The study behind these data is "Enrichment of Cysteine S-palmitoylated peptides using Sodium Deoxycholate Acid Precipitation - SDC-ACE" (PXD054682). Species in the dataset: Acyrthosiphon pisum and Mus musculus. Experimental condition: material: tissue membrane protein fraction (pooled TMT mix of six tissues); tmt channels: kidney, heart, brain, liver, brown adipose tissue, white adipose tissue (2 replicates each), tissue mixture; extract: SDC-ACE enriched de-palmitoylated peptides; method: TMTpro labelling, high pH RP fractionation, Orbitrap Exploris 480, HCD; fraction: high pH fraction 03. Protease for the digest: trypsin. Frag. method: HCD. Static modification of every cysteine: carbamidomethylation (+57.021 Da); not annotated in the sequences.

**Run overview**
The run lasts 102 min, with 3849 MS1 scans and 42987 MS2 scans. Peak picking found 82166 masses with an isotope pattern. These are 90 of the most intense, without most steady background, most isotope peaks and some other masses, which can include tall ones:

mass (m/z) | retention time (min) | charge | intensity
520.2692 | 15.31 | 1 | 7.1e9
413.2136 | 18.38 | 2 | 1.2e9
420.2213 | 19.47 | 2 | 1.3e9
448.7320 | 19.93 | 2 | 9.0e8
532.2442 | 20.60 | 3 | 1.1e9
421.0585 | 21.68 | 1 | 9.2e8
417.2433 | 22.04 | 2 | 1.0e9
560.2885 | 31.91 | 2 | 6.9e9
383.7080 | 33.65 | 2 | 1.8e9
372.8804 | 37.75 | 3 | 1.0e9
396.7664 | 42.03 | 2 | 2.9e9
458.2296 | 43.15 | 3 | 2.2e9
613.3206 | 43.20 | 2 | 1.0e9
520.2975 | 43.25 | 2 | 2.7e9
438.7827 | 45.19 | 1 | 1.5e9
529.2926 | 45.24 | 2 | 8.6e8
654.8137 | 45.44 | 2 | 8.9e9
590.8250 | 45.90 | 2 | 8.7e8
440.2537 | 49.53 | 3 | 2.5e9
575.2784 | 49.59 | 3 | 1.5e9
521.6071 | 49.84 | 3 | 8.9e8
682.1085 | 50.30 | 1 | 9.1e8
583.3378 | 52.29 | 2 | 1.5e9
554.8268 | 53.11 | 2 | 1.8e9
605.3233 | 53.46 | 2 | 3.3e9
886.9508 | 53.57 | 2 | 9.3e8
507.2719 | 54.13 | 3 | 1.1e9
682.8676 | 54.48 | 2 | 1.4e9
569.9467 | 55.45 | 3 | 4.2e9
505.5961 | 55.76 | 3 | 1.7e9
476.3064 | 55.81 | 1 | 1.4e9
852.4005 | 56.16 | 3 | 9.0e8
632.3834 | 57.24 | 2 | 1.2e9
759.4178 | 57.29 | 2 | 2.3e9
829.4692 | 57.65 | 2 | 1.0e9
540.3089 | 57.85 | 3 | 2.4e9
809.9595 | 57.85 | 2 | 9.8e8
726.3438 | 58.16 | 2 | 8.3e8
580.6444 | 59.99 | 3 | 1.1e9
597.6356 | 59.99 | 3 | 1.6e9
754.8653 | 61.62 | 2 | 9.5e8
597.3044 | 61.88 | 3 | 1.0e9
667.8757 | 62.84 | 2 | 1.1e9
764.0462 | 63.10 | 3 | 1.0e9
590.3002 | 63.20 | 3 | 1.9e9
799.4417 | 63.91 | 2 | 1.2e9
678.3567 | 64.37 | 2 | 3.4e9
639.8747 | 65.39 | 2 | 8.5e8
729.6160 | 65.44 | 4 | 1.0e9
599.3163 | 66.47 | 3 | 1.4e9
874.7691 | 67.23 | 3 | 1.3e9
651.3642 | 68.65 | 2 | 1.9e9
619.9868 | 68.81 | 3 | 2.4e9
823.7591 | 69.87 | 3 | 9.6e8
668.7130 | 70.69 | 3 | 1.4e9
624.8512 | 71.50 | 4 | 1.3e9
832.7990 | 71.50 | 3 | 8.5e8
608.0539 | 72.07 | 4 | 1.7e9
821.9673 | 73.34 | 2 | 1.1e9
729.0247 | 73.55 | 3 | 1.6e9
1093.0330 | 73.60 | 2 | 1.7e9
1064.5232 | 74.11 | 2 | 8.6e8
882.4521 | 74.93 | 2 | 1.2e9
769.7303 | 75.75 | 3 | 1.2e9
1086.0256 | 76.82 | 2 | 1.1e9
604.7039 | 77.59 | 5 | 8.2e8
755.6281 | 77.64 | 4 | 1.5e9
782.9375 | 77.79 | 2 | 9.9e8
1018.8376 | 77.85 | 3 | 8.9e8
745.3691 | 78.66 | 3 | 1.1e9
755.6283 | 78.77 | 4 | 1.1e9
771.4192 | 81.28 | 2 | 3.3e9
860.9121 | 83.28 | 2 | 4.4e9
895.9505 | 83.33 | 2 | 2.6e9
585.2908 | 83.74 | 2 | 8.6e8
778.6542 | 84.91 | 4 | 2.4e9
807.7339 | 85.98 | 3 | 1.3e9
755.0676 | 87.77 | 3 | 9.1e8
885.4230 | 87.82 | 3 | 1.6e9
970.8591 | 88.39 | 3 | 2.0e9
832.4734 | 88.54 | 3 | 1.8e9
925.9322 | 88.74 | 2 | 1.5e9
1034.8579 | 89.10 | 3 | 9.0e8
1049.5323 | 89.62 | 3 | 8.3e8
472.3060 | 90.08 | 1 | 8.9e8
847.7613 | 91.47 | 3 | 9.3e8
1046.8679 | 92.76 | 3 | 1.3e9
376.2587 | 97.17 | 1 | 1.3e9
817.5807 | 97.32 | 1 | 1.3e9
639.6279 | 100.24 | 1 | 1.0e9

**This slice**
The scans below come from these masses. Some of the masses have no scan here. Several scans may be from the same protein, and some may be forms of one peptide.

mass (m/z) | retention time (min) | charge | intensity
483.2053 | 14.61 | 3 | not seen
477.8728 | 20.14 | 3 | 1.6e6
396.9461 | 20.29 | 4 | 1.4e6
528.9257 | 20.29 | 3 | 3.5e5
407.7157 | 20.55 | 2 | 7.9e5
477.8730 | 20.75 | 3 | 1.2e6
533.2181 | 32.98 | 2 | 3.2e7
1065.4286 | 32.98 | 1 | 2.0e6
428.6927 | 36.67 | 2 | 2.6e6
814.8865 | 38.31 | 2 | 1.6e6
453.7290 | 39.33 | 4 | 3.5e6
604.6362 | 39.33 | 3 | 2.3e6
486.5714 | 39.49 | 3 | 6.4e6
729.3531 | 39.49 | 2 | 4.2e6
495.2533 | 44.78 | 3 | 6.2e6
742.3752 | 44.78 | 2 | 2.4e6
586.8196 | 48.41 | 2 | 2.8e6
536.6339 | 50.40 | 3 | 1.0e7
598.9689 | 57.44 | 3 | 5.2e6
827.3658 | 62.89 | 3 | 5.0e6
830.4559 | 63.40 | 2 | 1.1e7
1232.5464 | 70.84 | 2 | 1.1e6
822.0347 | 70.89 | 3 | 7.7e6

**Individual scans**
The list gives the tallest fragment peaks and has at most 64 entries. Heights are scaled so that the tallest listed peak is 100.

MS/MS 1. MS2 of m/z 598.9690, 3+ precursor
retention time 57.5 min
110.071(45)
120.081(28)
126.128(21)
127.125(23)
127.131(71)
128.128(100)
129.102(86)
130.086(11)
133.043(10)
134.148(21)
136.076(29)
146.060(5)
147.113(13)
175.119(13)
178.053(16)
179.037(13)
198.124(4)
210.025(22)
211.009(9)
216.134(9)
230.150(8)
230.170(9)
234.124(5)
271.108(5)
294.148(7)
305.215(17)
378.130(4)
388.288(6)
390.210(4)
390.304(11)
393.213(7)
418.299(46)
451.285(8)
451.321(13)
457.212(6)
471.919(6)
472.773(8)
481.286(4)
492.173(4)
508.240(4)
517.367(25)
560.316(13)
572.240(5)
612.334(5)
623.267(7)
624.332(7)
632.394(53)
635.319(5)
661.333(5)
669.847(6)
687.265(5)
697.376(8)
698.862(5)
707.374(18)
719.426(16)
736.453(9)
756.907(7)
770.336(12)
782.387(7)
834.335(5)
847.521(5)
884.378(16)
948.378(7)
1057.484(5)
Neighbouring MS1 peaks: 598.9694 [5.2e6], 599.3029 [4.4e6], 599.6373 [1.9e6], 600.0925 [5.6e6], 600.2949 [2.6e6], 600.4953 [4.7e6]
First choice: not identified

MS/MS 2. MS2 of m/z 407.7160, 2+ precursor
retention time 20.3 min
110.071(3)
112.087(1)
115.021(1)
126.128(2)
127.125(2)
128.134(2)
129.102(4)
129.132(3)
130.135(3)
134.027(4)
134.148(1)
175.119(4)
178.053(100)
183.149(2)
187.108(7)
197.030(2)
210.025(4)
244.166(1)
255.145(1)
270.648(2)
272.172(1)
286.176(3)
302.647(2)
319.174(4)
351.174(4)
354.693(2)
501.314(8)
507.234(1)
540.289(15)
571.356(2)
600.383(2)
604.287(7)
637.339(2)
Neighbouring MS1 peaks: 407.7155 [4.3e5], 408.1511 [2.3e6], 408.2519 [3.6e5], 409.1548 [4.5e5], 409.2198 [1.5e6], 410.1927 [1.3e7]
First choice: LPPNAM(ox)R
Confidence: fairly confident, 90%
Source protein: Enoyl-CoA delta isomerase 2 (Eci2, Q9WUR2)
Marked peaks: [(112.087, "Imm-R-NH3"), (175.119, "y1"), (183.149, "a2"), (270.648, "y5-CH4SO^2"), (302.647, "y5^2"), (319.174, "y6-CH4SO^2"), (351.174, "y6^2"), (507.234, "y4"), (540.289, "y5-CH4SO"), (604.287, "y5"), (637.339, "y6-CH4SO")]

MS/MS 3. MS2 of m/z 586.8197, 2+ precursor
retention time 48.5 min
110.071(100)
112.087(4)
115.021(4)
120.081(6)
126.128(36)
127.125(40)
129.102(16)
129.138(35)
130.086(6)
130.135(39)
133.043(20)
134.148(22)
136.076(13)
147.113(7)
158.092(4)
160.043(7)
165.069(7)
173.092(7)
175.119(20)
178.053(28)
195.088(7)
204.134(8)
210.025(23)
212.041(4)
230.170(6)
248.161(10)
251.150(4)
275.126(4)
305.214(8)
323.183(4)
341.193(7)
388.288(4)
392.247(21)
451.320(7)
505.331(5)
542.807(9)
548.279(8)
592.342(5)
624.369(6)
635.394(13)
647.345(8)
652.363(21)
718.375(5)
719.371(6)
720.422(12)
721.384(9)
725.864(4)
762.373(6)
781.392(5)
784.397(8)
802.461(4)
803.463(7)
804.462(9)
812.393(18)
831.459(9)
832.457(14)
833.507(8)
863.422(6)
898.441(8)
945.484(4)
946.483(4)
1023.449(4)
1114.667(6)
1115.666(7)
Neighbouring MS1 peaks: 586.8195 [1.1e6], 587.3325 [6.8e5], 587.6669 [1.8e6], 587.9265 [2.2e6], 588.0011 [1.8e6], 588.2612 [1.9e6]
First choice: KDPIPTTSWK
Confidence: leaning, 70%
Source protein: Tc1-like transposase DDE domain-containing protein (A0A8R2B4D8, Acyrthosiphon pisum), if the peptide is right
Marked peaks: [(129.102, "y1-H2O"), (130.086, "y1-NH3"), (147.113, "y1"), (624.369, "a6"), (652.363, "b6"), (719.371, "y6"), (832.457, "y7")]

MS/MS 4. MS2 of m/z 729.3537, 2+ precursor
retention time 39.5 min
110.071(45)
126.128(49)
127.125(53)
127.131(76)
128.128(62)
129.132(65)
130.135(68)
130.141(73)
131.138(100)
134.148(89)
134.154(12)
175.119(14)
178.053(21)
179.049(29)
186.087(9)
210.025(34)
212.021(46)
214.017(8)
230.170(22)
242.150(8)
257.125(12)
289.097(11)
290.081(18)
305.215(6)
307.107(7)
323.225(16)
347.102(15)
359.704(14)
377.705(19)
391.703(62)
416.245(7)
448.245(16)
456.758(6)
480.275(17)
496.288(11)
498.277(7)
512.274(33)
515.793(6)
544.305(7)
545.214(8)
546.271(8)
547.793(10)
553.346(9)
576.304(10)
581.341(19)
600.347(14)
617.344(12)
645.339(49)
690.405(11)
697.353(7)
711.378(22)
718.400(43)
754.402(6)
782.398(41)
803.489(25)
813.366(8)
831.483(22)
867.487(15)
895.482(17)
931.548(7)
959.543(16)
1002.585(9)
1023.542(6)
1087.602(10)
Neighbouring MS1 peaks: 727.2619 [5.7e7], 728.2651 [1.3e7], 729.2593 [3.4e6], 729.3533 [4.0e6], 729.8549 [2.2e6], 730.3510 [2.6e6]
First choice: M(ox)REIVHIQAGQC
Confidence: tentative, 50%
Not ruled out: M(ox)REIVHLQAGQC [tentative, 50%]
The I/L forms fit the peaks equally well.
Source protein: Tubulin beta-4B chain (Tubb4b, P68372) (or a close relative)
Marked peaks (top candidate): [(110.071, "Imm-H"), (179.049, "y1"), (257.125, "internal QAG"), (289.097, "y2-H2O"), (290.081, "y2-NH3"), (307.107, "y2"), (347.102, "y3-NH3"), (391.703, "b6^2"), (448.245, "b7^2"), (512.274, "b8^2"), (546.271, "b4"), (547.793, "b9^2"), (576.304, "b10^2"), (581.341, "b5-CH4SO"), (617.344, "a5"), (645.339, "b5"), (697.353, "p-CH4SO^2"), (718.400, "b6-CH4SO"), (754.402, "a6"), (782.398, "b6"), (813.366, "y7"), (831.483, "b7-CH4SO"), (867.487, "a7"), (895.482, "b7"), (959.543, "b8-CH4SO"), (1023.542, "b8"), (1087.602, "b10-CH4SO")]

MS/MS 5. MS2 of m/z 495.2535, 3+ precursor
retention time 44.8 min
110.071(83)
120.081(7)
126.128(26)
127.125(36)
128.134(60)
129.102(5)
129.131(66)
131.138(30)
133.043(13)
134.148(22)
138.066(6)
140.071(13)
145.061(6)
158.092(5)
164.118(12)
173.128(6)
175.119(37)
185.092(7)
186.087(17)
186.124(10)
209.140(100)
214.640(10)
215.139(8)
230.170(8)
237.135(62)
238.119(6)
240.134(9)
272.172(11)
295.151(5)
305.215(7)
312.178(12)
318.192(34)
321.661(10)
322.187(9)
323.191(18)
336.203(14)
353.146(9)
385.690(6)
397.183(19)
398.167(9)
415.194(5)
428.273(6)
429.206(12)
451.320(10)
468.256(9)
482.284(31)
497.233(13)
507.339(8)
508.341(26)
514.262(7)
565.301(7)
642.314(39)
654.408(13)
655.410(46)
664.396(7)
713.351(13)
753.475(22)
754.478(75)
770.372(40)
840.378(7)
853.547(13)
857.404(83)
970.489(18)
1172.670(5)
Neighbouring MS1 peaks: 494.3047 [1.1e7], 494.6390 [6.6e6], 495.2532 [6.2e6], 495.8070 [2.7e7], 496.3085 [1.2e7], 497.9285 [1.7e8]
First choice: QTANVLSGACGLHR
Confidence: confident, 99%
Source protein: Acyl-coenzyme A synthetase ACSM2, mitochondrial (Acsm2, Q8K0L3)
Marked peaks: [(110.071, "Imm-H"), (133.043, "Imm-C(cam)"), (158.092, "y1-NH3"), (175.119, "y1"), (295.151, "y2-NH3"), (312.178, "y2"), (321.661, "y5^2"), (385.690, "y7^2"), (397.183, "b4-H2O"), (398.167, "b4-NH3"), (415.194, "b4"), (429.206, "y8^2"), (482.284, "y4"), (497.233, "b5-NH3"), (514.262, "b5"), (642.314, "y5"), (713.351, "y6"), (770.372, "y7"), (840.378, "y8-NH3"), (857.404, "y8"), (970.489, "y9")]

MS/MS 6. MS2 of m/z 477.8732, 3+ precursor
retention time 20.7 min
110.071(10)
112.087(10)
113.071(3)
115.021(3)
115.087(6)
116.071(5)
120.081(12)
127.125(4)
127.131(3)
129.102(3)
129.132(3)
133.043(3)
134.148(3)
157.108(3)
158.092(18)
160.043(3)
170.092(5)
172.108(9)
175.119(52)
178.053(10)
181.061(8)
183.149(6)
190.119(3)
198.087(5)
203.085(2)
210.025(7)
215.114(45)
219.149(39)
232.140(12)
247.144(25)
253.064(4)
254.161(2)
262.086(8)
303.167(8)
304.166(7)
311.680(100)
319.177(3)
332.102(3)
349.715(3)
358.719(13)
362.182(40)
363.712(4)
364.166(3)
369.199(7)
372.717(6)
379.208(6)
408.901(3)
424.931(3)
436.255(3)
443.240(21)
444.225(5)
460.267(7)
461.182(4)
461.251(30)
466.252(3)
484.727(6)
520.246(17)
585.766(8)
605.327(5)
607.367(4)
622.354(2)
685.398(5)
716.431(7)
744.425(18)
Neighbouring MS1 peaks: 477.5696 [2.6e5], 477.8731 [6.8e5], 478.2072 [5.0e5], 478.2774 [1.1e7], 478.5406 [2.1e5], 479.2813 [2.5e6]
First choice: NM(ox)MAACDPRHGR
Confidence: confident, 98%
Source protein: Tubulin beta-4B chain (Tubb4b, P68372) (or a close relative)
Marked peaks: [(110.071, "Imm-H"), (112.087, "Imm-R-NH3"), (133.043, "Imm-C(cam)"), (157.108, "y1-H2O"), (158.092, "y1-NH3"), (175.119, "y1"), (198.087, "b2-CH4SO"), (203.085, "internal MA"), (215.114, "y2-NH3"), (232.140, "y2"), (254.161, "internal PR"), (262.086, "b2"), (303.167, "y5-NH3^2"), (311.680, "y5^2"), (369.199, "y3"), (484.727, "y8^2"), (520.246, "y9^2"), (585.766, "y10^2"), (605.327, "y5-NH3"), (622.354, "y5")]

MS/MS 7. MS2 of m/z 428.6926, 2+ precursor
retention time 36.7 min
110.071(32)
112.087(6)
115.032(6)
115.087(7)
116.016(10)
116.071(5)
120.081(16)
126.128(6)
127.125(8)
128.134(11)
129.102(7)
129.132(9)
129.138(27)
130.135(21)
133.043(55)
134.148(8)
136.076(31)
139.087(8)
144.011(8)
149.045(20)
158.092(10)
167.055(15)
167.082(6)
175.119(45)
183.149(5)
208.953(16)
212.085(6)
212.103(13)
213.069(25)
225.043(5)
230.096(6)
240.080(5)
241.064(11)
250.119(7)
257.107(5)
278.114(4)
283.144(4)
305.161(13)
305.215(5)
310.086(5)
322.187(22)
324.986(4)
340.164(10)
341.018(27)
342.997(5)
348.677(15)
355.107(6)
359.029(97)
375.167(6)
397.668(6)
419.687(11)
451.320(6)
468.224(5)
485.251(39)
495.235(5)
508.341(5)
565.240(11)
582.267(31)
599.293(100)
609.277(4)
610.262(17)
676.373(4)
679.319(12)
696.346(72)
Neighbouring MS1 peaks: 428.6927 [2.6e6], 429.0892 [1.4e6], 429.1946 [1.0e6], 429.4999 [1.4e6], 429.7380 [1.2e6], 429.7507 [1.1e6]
First choice: CPGGYFR
Confidence: tentative, 45%
Marked peaks: [(112.087, "Imm-R-NH3"), (120.081, "Imm-F"), (133.043, "a1"), (136.076, "Imm-Y"), (158.092, "y1-NH3"), (175.119, "y1"), (212.103, "internal PGG"), (230.096, "a2"), (240.080, "b2-H2O"), (278.114, "internal GGY"), (305.161, "y2-NH3"), (322.187, "y2"), (340.164, "y6-NH3^2"), (348.677, "y6^2"), (375.167, "internal PGGY"), (419.687, "p-H2O^2"), (468.224, "y3-NH3"), (485.251, "y3"), (582.267, "y5-NH3"), (599.293, "y5"), (679.319, "y6-NH3"), (696.346, "y6")]

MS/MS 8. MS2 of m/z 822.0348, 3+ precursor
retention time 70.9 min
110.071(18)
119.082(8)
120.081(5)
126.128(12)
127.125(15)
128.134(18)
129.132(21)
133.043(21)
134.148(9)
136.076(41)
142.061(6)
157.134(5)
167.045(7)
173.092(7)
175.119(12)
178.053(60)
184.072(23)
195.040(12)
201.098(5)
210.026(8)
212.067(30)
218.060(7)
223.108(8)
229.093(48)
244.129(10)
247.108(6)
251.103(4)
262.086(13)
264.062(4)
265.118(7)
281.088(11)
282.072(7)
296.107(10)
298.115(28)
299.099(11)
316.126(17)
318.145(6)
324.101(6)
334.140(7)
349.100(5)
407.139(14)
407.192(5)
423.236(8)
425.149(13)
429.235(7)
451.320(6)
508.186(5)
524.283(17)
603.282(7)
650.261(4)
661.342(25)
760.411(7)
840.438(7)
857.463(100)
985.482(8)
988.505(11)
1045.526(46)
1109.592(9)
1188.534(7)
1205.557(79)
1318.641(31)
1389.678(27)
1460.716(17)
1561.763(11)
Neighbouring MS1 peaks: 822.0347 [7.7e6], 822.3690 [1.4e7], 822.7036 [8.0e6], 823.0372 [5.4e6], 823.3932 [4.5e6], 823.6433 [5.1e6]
First choice: NNSYTCYTAAICGMPVHTTFR
Confidence: confident, 99%
Source protein: Sodium-dependent phosphate transporter 2 (Slc20a2, Q80UP8)
Marked peaks: [(110.071, "Imm-H"), (120.081, "Imm-F"), (133.043, "Imm-C(cam)"), (136.076, "Imm-Y"), (173.092, "internal TA"), (175.119, "y1"), (201.098, "a2"), (212.067, "b2-NH3"), (218.060, "internal CG"), (223.108, "internal SY-CO"), (229.093, "b2"), (244.129, "internal TAA"), (247.108, "internal YT-H2O"), (251.103, "internal SY"), (262.086, "internal TC"), (265.118, "internal YT"), (296.107, "internal CY-CO"), (298.115, "b3-H2O"), (299.099, "b3-NH3"), (316.126, "b3"), (324.101, "internal CY"), (349.100, "internal CGM"), (407.139, "internal YTC-H2O"), (407.192, "internal YTAA"), (423.236, "y3"), (425.149, "internal YTC"), (429.235, "y7^2"), (524.283, "y4"), (603.282, "y10^2"), (661.342, "y5"), (760.411, "y6"), (840.438, "y7-NH3"), (857.463, "y7"), (988.505, "y8"), (1045.526, "y9"), (1188.534, "y10-NH3"), (1205.557, "y10"), (1318.641, "y11"), (1389.678, "y12"), (1460.716, "y13"), (1561.763, "y14")]

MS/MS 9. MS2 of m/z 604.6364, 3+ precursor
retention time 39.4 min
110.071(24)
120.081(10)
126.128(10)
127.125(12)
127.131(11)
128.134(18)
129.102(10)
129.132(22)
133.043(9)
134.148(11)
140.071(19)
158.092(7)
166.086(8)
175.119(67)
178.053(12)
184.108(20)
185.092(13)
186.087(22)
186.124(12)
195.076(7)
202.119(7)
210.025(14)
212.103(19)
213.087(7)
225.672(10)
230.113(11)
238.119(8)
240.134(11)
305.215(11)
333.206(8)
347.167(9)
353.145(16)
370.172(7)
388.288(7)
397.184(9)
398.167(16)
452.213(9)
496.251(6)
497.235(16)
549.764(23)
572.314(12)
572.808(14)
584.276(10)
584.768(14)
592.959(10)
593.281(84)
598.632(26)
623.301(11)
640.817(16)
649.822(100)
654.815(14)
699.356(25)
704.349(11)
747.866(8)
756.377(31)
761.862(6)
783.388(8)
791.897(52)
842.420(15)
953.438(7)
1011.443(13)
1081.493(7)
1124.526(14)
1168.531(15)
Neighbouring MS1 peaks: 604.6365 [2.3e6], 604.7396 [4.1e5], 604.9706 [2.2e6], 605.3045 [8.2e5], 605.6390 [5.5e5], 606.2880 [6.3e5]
Compared with scan 5, the neutral mass is about 328.15 Da heavier. Shared peaks include scan 5's y1. Moved by the same mass, divided by the ion's charge: that scan's y7^2 to 549.764 (y10^2 here), y8^2 to 593.281 (y11^2 here).
First choice: QTANVLSGACGLHRGDR
Confidence: confident, 99%
Source protein: Acyl-coenzyme A synthetase ACSM2, mitochondrial (Acsm2, Q8K0L3)
Marked peaks: [(110.071, "Imm-H"), (133.043, "Imm-C(cam)"), (158.092, "y1-NH3"), (175.119, "y1"), (186.087, "internal AN"), (202.119, "a2"), (212.103, "b2-H2O"), (213.087, "b2-NH3"), (230.113, "b2"), (347.167, "y3"), (397.184, "b4-H2O"), (398.167, "b4-NH3"), (496.251, "b5-H2O"), (497.235, "b5-NH3"), (549.764, "y10^2"), (584.276, "y11-H2O^2"), (584.768, "y11-NH3^2"), (593.281, "y11^2"), (598.632, "p-H2O^3"), (623.301, "y5-NH3"), (640.817, "y12-H2O^2"), (649.822, "y12^2"), (699.356, "y13^2"), (747.866, "y14-NH3^2"), (756.377, "y14^2"), (783.388, "y15-NH3^2"), (791.897, "y15^2"), (953.438, "y8-NH3"), (1081.493, "y10-NH3"), (1168.531, "y11-NH3")]

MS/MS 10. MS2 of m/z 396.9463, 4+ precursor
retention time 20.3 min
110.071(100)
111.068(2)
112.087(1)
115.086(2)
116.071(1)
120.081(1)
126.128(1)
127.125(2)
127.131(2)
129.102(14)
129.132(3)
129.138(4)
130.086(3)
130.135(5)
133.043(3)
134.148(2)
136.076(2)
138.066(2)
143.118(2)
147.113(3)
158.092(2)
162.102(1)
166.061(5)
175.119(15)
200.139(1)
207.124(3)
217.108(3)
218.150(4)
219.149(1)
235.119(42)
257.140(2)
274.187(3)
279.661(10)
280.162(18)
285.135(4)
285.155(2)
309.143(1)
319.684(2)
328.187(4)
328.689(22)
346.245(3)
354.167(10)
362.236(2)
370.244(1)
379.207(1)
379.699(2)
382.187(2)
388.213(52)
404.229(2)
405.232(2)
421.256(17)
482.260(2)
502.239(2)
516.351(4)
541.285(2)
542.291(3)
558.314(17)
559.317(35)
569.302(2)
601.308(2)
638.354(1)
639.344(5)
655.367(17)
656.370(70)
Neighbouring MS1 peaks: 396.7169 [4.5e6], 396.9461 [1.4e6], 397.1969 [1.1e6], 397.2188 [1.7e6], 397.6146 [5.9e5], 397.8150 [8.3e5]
First choice: M(ox)AEHSHCSLGIKAK
Confidence: fairly confident, 90%
Source protein: Acyl-coenzyme A synthetase ACSM2, mitochondrial (Acsm2, Q8K0L3)
Marked peaks: [(110.071, "Imm-H"), (129.102, "y1-H2O"), (130.086, "y1-NH3"), (133.043, "Imm-C(cam)"), (147.113, "y1"), (200.139, "y2-H2O"), (218.150, "y2"), (346.245, "y3"), (370.244, "internal GIKA"), (516.351, "y5"), (542.291, "y10-NH3^2")]

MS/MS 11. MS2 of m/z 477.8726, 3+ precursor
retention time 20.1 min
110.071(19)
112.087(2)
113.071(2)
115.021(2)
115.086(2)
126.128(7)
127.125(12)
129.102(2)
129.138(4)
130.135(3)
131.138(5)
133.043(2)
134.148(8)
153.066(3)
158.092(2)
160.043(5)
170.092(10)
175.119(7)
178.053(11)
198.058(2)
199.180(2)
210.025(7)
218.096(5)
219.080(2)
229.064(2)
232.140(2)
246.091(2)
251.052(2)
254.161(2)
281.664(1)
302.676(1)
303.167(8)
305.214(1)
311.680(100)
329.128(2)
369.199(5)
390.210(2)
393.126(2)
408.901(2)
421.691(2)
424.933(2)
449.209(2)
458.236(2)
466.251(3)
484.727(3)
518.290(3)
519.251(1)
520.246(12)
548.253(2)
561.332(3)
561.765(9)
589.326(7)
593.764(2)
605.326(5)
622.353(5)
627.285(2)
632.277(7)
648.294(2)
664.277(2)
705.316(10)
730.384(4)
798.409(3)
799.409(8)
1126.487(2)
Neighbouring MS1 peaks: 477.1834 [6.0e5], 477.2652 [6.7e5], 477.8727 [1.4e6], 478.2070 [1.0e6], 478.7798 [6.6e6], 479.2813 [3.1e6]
Same precursor as scan 6. A modification may sit on another residue here, which would move the fragments between the two sites. Shared peaks include scan 6's y1, y2, y3, y5, y5^2, y8^2 and y9^2.
First choice: NMM(ox)AACDPRHGR
Confidence: confident, 99%
Source protein: Tubulin beta-4B chain (Tubb4b, P68372) (or a close relative)
Marked peaks: [(110.071, "Imm-H"), (112.087, "Imm-R-NH3"), (133.043, "Imm-C(cam)"), (158.092, "y1-NH3"), (175.119, "y1"), (218.096, "a2"), (219.080, "internal M(ox)A"), (229.064, "b2-NH3"), (232.140, "y2"), (246.091, "b2"), (254.161, "internal PR"), (303.167, "y5-NH3^2"), (311.680, "y5^2"), (329.128, "b3-CH4SO"), (369.199, "y3"), (393.126, "b3"), (449.209, "y7^2"), (484.727, "y8^2"), (520.246, "y9^2"), (561.765, "y10-CH4SO^2"), (593.764, "y10^2"), (605.326, "y5-NH3"), (622.353, "y5")]

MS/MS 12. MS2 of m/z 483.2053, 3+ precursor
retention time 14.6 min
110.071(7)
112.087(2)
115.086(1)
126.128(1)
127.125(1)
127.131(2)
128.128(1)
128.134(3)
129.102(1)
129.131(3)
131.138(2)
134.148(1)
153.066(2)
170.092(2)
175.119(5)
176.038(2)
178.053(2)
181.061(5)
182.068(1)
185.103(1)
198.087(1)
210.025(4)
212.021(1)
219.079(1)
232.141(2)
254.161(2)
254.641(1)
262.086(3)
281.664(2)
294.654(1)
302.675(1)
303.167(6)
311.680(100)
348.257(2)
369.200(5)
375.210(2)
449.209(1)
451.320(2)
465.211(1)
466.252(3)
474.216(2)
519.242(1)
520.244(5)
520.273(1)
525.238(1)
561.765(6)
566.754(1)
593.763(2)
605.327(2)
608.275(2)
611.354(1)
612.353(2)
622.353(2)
Relative to scan 6, this peptide measures about 16.00 Da heavier. Shared peaks include scan 6's b2, y1, y2, y3, y5, y5^2 and y9^2. Moved by the same mass, divided by the ion's charge: that scan's y10^2 to 593.763.
First choice: NM(ox)M(ox)AACDPRHGR
Confidence: confident, 99%
Source protein: Tubulin beta-4B chain (Tubb4b, P68372) (or a close relative)
Marked peaks: [(110.071, "Imm-H"), (112.087, "Imm-R-NH3"), (175.119, "y1"), (185.103, "y3^2"), (198.087, "b2-CH4SO"), (219.079, "internal M(ox)A"), (232.141, "y2"), (254.161, "internal PR"), (254.641, "y4-NH3^2"), (262.086, "b2"), (303.167, "y5-NH3^2"), (311.680, "y5^2"), (369.200, "y3"), (449.209, "y7^2"), (520.244, "y9^2"), (561.765, "y10-CH4SO^2"), (593.763, "y10^2"), (605.327, "y5-NH3"), (622.353, "y5")]

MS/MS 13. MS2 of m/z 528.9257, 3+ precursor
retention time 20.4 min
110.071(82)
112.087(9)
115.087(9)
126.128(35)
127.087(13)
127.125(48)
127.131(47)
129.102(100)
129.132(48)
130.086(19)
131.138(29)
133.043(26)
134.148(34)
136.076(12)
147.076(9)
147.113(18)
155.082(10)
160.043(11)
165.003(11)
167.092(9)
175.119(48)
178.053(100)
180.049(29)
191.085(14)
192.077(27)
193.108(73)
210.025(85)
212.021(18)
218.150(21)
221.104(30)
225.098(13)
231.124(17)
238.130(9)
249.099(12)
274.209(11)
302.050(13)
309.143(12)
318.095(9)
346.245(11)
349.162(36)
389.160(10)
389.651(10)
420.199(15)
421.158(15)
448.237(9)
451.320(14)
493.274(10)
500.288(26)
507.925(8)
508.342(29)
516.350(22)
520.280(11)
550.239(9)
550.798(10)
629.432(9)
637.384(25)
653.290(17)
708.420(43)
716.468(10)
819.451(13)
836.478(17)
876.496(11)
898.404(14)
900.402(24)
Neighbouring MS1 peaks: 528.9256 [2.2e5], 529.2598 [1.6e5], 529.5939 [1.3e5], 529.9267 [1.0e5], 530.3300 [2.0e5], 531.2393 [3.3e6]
Same neutral mass as scan 10, at another charge and at about the same time. Recurring here: scan 10's y1, y2, y3 and y5.
First choice: M(ox)AEHSHCSLGIKAK
Confidence: fairly confident, 90%
Source protein: Acyl-coenzyme A synthetase ACSM2, mitochondrial (Acsm2, Q8K0L3)
Marked peaks: [(110.071, "Imm-H"), (129.102, "y1-H2O"), (130.086, "y1-NH3"), (133.043, "Imm-C(cam)"), (147.113, "y1"), (155.082, "b2-CH4SO"), (191.085, "a2"), (218.150, "y2"), (346.245, "y3"), (516.350, "y5"), (550.798, "y10^2"), (629.432, "y6"), (716.468, "y7"), (876.496, "y8")]

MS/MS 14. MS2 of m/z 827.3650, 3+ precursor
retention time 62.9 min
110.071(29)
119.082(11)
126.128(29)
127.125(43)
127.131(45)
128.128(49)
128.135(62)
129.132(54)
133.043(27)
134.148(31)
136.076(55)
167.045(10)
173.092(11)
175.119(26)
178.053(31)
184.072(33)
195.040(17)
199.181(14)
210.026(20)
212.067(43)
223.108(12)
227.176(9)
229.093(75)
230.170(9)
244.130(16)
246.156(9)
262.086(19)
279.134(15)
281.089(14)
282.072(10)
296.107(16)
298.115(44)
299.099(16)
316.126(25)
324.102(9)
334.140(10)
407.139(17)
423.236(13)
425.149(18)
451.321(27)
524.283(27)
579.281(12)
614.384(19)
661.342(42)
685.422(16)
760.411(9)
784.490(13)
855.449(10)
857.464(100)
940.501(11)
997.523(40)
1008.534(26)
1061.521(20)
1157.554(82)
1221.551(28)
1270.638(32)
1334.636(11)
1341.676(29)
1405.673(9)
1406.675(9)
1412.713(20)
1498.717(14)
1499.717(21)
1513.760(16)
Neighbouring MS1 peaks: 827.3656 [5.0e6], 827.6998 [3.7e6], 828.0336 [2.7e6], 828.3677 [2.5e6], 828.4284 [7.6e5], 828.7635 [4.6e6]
Compared with scan 8, the neutral mass is about 15.99 Da heavier. Shared peaks include scan 8's b2, b3, y1, y3, y4, y5, y6 and y7. Shifted by that mass: that scan's y9 to 1061.521, y10 to 1221.551, y11 to 1334.636, y12 to 1405.673.
First choice: NNSYTCYTAAICGM(ox)PVHTTFR
Confidence: confident, 99%
Source protein: Sodium-dependent phosphate transporter 2 (Slc20a2, Q80UP8)
Marked peaks: [(110.071, "Imm-H"), (133.043, "Imm-C(cam)"), (136.076, "Imm-Y"), (175.119, "y1"), (212.067, "b2-NH3"), (229.093, "b2"), (244.130, "internal TAA"), (298.115, "b3-H2O"), (299.099, "b3-NH3"), (316.126, "b3"), (407.139, "internal YTC-H2O"), (423.236, "y3"), (425.149, "internal YTC"), (524.283, "y4"), (661.342, "y5"), (760.411, "y6"), (857.464, "y7"), (940.501, "y8-CH4SO"), (997.523, "y9-CH4SO"), (1061.521, "y9"), (1157.554, "y10-CH4SO"), (1221.551, "y10"), (1270.638, "y11-CH4SO"), (1334.636, "y11"), (1341.676, "y12-CH4SO"), (1405.673, "y12"), (1406.675, "y12 isotope"), (1412.713, "y13-CH4SO"), (1513.760, "y14-CH4SO")]

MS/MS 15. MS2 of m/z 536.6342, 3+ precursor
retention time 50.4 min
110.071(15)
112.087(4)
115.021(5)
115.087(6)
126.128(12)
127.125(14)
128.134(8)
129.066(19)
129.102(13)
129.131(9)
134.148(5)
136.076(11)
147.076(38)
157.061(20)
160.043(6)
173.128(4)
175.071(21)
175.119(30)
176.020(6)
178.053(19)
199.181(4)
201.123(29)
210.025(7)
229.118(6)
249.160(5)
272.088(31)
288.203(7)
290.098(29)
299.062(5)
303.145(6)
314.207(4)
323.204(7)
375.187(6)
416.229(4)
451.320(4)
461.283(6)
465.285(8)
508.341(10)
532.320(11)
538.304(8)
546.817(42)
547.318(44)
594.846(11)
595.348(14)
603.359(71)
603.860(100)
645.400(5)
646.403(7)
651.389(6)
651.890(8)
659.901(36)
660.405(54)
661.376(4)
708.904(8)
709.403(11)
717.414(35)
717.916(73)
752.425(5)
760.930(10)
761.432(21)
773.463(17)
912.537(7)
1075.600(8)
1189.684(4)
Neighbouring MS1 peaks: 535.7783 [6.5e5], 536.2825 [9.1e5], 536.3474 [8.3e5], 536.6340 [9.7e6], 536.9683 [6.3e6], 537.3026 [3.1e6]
First choice: SSDILYRLQASKAR
Confidence: confident, 99%
Source protein: Acyl-coenzyme A synthetase ACSM2, mitochondrial (Acsm2, Q8K0L3)
Marked peaks: [(112.087, "Imm-R-NH3"), (136.076, "Imm-Y"), (147.076, "a2"), (157.061, "b2-H2O"), (175.071, "b2"), (175.119, "y1"), (201.123, "internal DI-CO"), (229.118, "internal DI"), (272.088, "b3-H2O"), (290.098, "b3"), (461.283, "y4"), (465.285, "y8^2"), (532.320, "y5"), (538.304, "y9-NH3^2"), (546.817, "y9^2"), (547.318, "y9^2 isotope"), (594.846, "y10-NH3^2"), (595.348, "y10-NH3^2 isotope"), (603.359, "y10^2"), (603.860, "y10^2 isotope"), (651.389, "y11-NH3^2"), (651.890, "y11-NH3^2 isotope"), (659.901, "y11^2"), (660.405, "y11^2 isotope"), (708.904, "y12-NH3^2"), (709.403, "y12-NH3^2 isotope"), (717.414, "y12^2"), (752.425, "y13-NH3^2"), (760.930, "y13^2"), (773.463, "y7"), (912.537, "y8-NH3"), (1075.600, "y9-NH3")]

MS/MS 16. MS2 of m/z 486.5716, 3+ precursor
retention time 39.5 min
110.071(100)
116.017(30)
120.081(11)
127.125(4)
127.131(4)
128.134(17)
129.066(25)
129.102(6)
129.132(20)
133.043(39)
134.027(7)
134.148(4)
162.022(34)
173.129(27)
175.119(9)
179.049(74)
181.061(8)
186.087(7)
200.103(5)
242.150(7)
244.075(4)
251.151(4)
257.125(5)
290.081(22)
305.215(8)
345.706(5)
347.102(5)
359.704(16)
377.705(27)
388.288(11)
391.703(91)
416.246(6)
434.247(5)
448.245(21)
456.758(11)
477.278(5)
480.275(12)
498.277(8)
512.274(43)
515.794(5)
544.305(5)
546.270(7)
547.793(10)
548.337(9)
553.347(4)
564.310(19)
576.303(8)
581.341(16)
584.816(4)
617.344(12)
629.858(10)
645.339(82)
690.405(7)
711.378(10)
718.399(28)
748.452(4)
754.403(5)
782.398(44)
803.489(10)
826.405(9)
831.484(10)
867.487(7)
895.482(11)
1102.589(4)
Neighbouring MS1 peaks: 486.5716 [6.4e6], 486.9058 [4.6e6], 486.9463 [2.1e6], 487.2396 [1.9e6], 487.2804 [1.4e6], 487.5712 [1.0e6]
First choice: M(ox)REIVHIQAGQC
Confidence: tentative, 50%
Not ruled out: M(ox)REIVHLQAGQC [tentative, 50%]
The I/L forms fit the peaks equally well.
Source protein: Tubulin beta-4B chain (Tubb4b, P68372) (or a close relative)
Marked peaks (top candidate): [(110.071, "Imm-H"), (129.066, "internal AG"), (133.043, "Imm-C(cam)"), (179.049, "y1"), (186.087, "internal GQ"), (200.103, "internal QA"), (242.150, "internal IQ"), (251.151, "internal HI"), (257.125, "internal QAG"), (290.081, "y2-NH3"), (347.102, "y3-NH3"), (391.703, "b6^2"), (448.245, "b7^2"), (512.274, "b8^2"), (546.270, "b4"), (547.793, "b9^2"), (576.303, "b10^2"), (581.341, "b5-CH4SO"), (617.344, "a5"), (645.339, "b5"), (718.399, "b6-CH4SO"), (754.403, "a6"), (782.398, "b6"), (831.484, "b7-CH4SO"), (867.487, "a7"), (895.482, "b7")]

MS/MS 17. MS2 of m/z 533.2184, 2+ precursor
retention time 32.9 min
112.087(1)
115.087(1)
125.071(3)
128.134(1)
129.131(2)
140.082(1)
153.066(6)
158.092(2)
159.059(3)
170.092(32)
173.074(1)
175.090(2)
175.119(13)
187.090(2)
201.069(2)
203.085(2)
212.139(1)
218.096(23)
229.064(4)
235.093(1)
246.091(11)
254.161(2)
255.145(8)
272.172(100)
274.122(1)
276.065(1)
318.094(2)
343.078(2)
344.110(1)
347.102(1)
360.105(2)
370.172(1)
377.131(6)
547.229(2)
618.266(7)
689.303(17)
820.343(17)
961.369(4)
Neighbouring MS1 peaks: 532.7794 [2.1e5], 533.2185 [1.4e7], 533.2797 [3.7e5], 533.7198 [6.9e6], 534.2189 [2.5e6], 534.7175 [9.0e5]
First choice: NMMAACDPR
Confidence: confident, 99%
Source protein: Tubulin beta-4B chain (Tubb4b, P68372) (or a close relative)
Marked peaks: [(112.087, "Imm-R-NH3"), (158.092, "y1-NH3"), (175.090, "internal MA-CO"), (175.119, "y1"), (203.085, "internal MA"), (218.096, "a2"), (229.064, "b2-NH3"), (246.091, "b2"), (254.161, "y2-H2O"), (255.145, "y2-NH3"), (272.172, "y2"), (274.122, "internal MAA"), (276.065, "internal CD"), (347.102, "internal ACD"), (360.105, "b3-NH3"), (370.172, "y3-NH3"), (377.131, "b3"), (547.229, "y4"), (618.266, "y5"), (689.303, "y6"), (820.343, "y7")]

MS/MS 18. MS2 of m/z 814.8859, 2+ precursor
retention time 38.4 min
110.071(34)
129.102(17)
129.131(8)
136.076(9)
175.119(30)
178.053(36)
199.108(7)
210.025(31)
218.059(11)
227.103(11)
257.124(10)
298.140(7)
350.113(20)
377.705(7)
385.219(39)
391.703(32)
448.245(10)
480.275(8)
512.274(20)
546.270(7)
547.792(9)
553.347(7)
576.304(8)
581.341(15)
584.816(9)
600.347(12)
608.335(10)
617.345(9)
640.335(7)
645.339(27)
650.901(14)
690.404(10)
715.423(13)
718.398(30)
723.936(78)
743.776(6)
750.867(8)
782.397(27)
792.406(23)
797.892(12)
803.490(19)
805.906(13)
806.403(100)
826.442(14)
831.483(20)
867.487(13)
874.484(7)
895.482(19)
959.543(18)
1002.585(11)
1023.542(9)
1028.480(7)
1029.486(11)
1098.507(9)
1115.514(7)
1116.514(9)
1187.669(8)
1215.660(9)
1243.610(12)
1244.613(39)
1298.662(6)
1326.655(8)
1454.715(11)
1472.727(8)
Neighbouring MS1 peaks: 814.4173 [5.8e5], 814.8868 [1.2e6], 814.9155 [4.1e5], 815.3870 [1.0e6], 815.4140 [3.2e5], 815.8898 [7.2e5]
First choice: M(ox)REIVHIQAGQCGN
Confidence: tentative, 50%
Not ruled out: M(ox)REIVHLQAGQCGN [tentative, 50%]
The I/L forms fit the peaks equally well.
Source protein: Tubulin beta-4B chain (Tubb4b, P68372) (or a close relative)
Marked peaks (top candidate): [(110.071, "Imm-H"), (350.113, "y3"), (448.245, "b7^2"), (512.274, "b8^2"), (546.270, "b4"), (547.792, "b9^2"), (576.304, "b10^2"), (581.341, "b5-CH4SO"), (617.345, "a5"), (640.335, "b11^2"), (645.339, "b5"), (718.398, "b6-CH4SO"), (782.397, "b6"), (831.483, "b7-CH4SO"), (867.487, "a7"), (895.482, "b7"), (959.543, "b8-CH4SO"), (1023.542, "b8"), (1215.660, "b11-CH4SO")]

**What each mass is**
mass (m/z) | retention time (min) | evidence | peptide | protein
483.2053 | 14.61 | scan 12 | NM(ox)M(ox)AACDPRHGR | Tubb4b (or a close relative)
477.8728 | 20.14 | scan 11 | NMM(ox)AACDPRHGR | Tubb4b (or a close relative)
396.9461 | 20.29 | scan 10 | M(ox)AEHSHCSLGIKAK | Acsm2
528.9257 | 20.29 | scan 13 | M(ox)AEHSHCSLGIKAK | Acsm2
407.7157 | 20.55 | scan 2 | LPPNAM(ox)R | Eci2
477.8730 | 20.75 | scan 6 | NM(ox)MAACDPRHGR | Tubb4b (or a close relative)
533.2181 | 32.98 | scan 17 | NMMAACDPR | Tubb4b (or a close relative)
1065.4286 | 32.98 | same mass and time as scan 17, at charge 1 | NMMAACDPR | Tubb4b (or a close relative)
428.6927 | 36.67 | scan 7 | CPGGYFR (only a guess) | -
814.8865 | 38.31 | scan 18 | M(ox)REIVHIQAGQCGN (I or L uncertain) | Tubb4b (or a close relative)
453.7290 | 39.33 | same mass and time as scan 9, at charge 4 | QTANVLSGACGLHRGDR | Acsm2
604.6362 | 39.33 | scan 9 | QTANVLSGACGLHRGDR | Acsm2
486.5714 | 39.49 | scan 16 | M(ox)REIVHIQAGQC (I or L uncertain) | Tubb4b (or a close relative)
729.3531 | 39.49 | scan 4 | M(ox)REIVHIQAGQC (I or L uncertain) | Tubb4b (or a close relative)
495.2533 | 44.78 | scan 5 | QTANVLSGACGLHR | Acsm2
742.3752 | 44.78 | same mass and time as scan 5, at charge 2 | QTANVLSGACGLHR | Acsm2
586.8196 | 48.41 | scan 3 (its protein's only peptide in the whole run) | KDPIPTTSWK (uncertain) | Tc1-like transposase DDE domain-containing protein (A0A8R2B4D8), if the peptide is right (rests on one peptide)
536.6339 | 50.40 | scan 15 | SSDILYRLQASKAR | Acsm2
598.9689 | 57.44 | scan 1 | unknown | -
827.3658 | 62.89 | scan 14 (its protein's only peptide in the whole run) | NNSYTCYTAAICGM(ox)PVHTTFR | Slc20a2 (rests on one peptide)
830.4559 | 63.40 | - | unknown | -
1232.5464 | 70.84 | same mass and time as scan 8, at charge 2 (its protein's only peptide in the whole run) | NNSYTCYTAAICGMPVHTTFR | Slc20a2 (rests on one peptide)
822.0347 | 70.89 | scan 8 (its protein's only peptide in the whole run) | NNSYTCYTAAICGMPVHTTFR | Slc20a2 (rests on one peptide)

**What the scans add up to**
- Scans 4, 6, 11, 12, 16, 17 and 18: 4 peptides of Tubulin beta-4B chain (Tubb4b, P68372). These scans cover residues 1-14 and 298-309 of its 445 residues. Each could also come from a close relative.
- Scans 5, 9, 10, 13 and 15: 4 peptides of Acyl-coenzyme A synthetase ACSM2, mitochondrial (Acsm2, Q8K0L3). These scans cover residues 92-108, 142-155 and 230-243 of its 575 residues.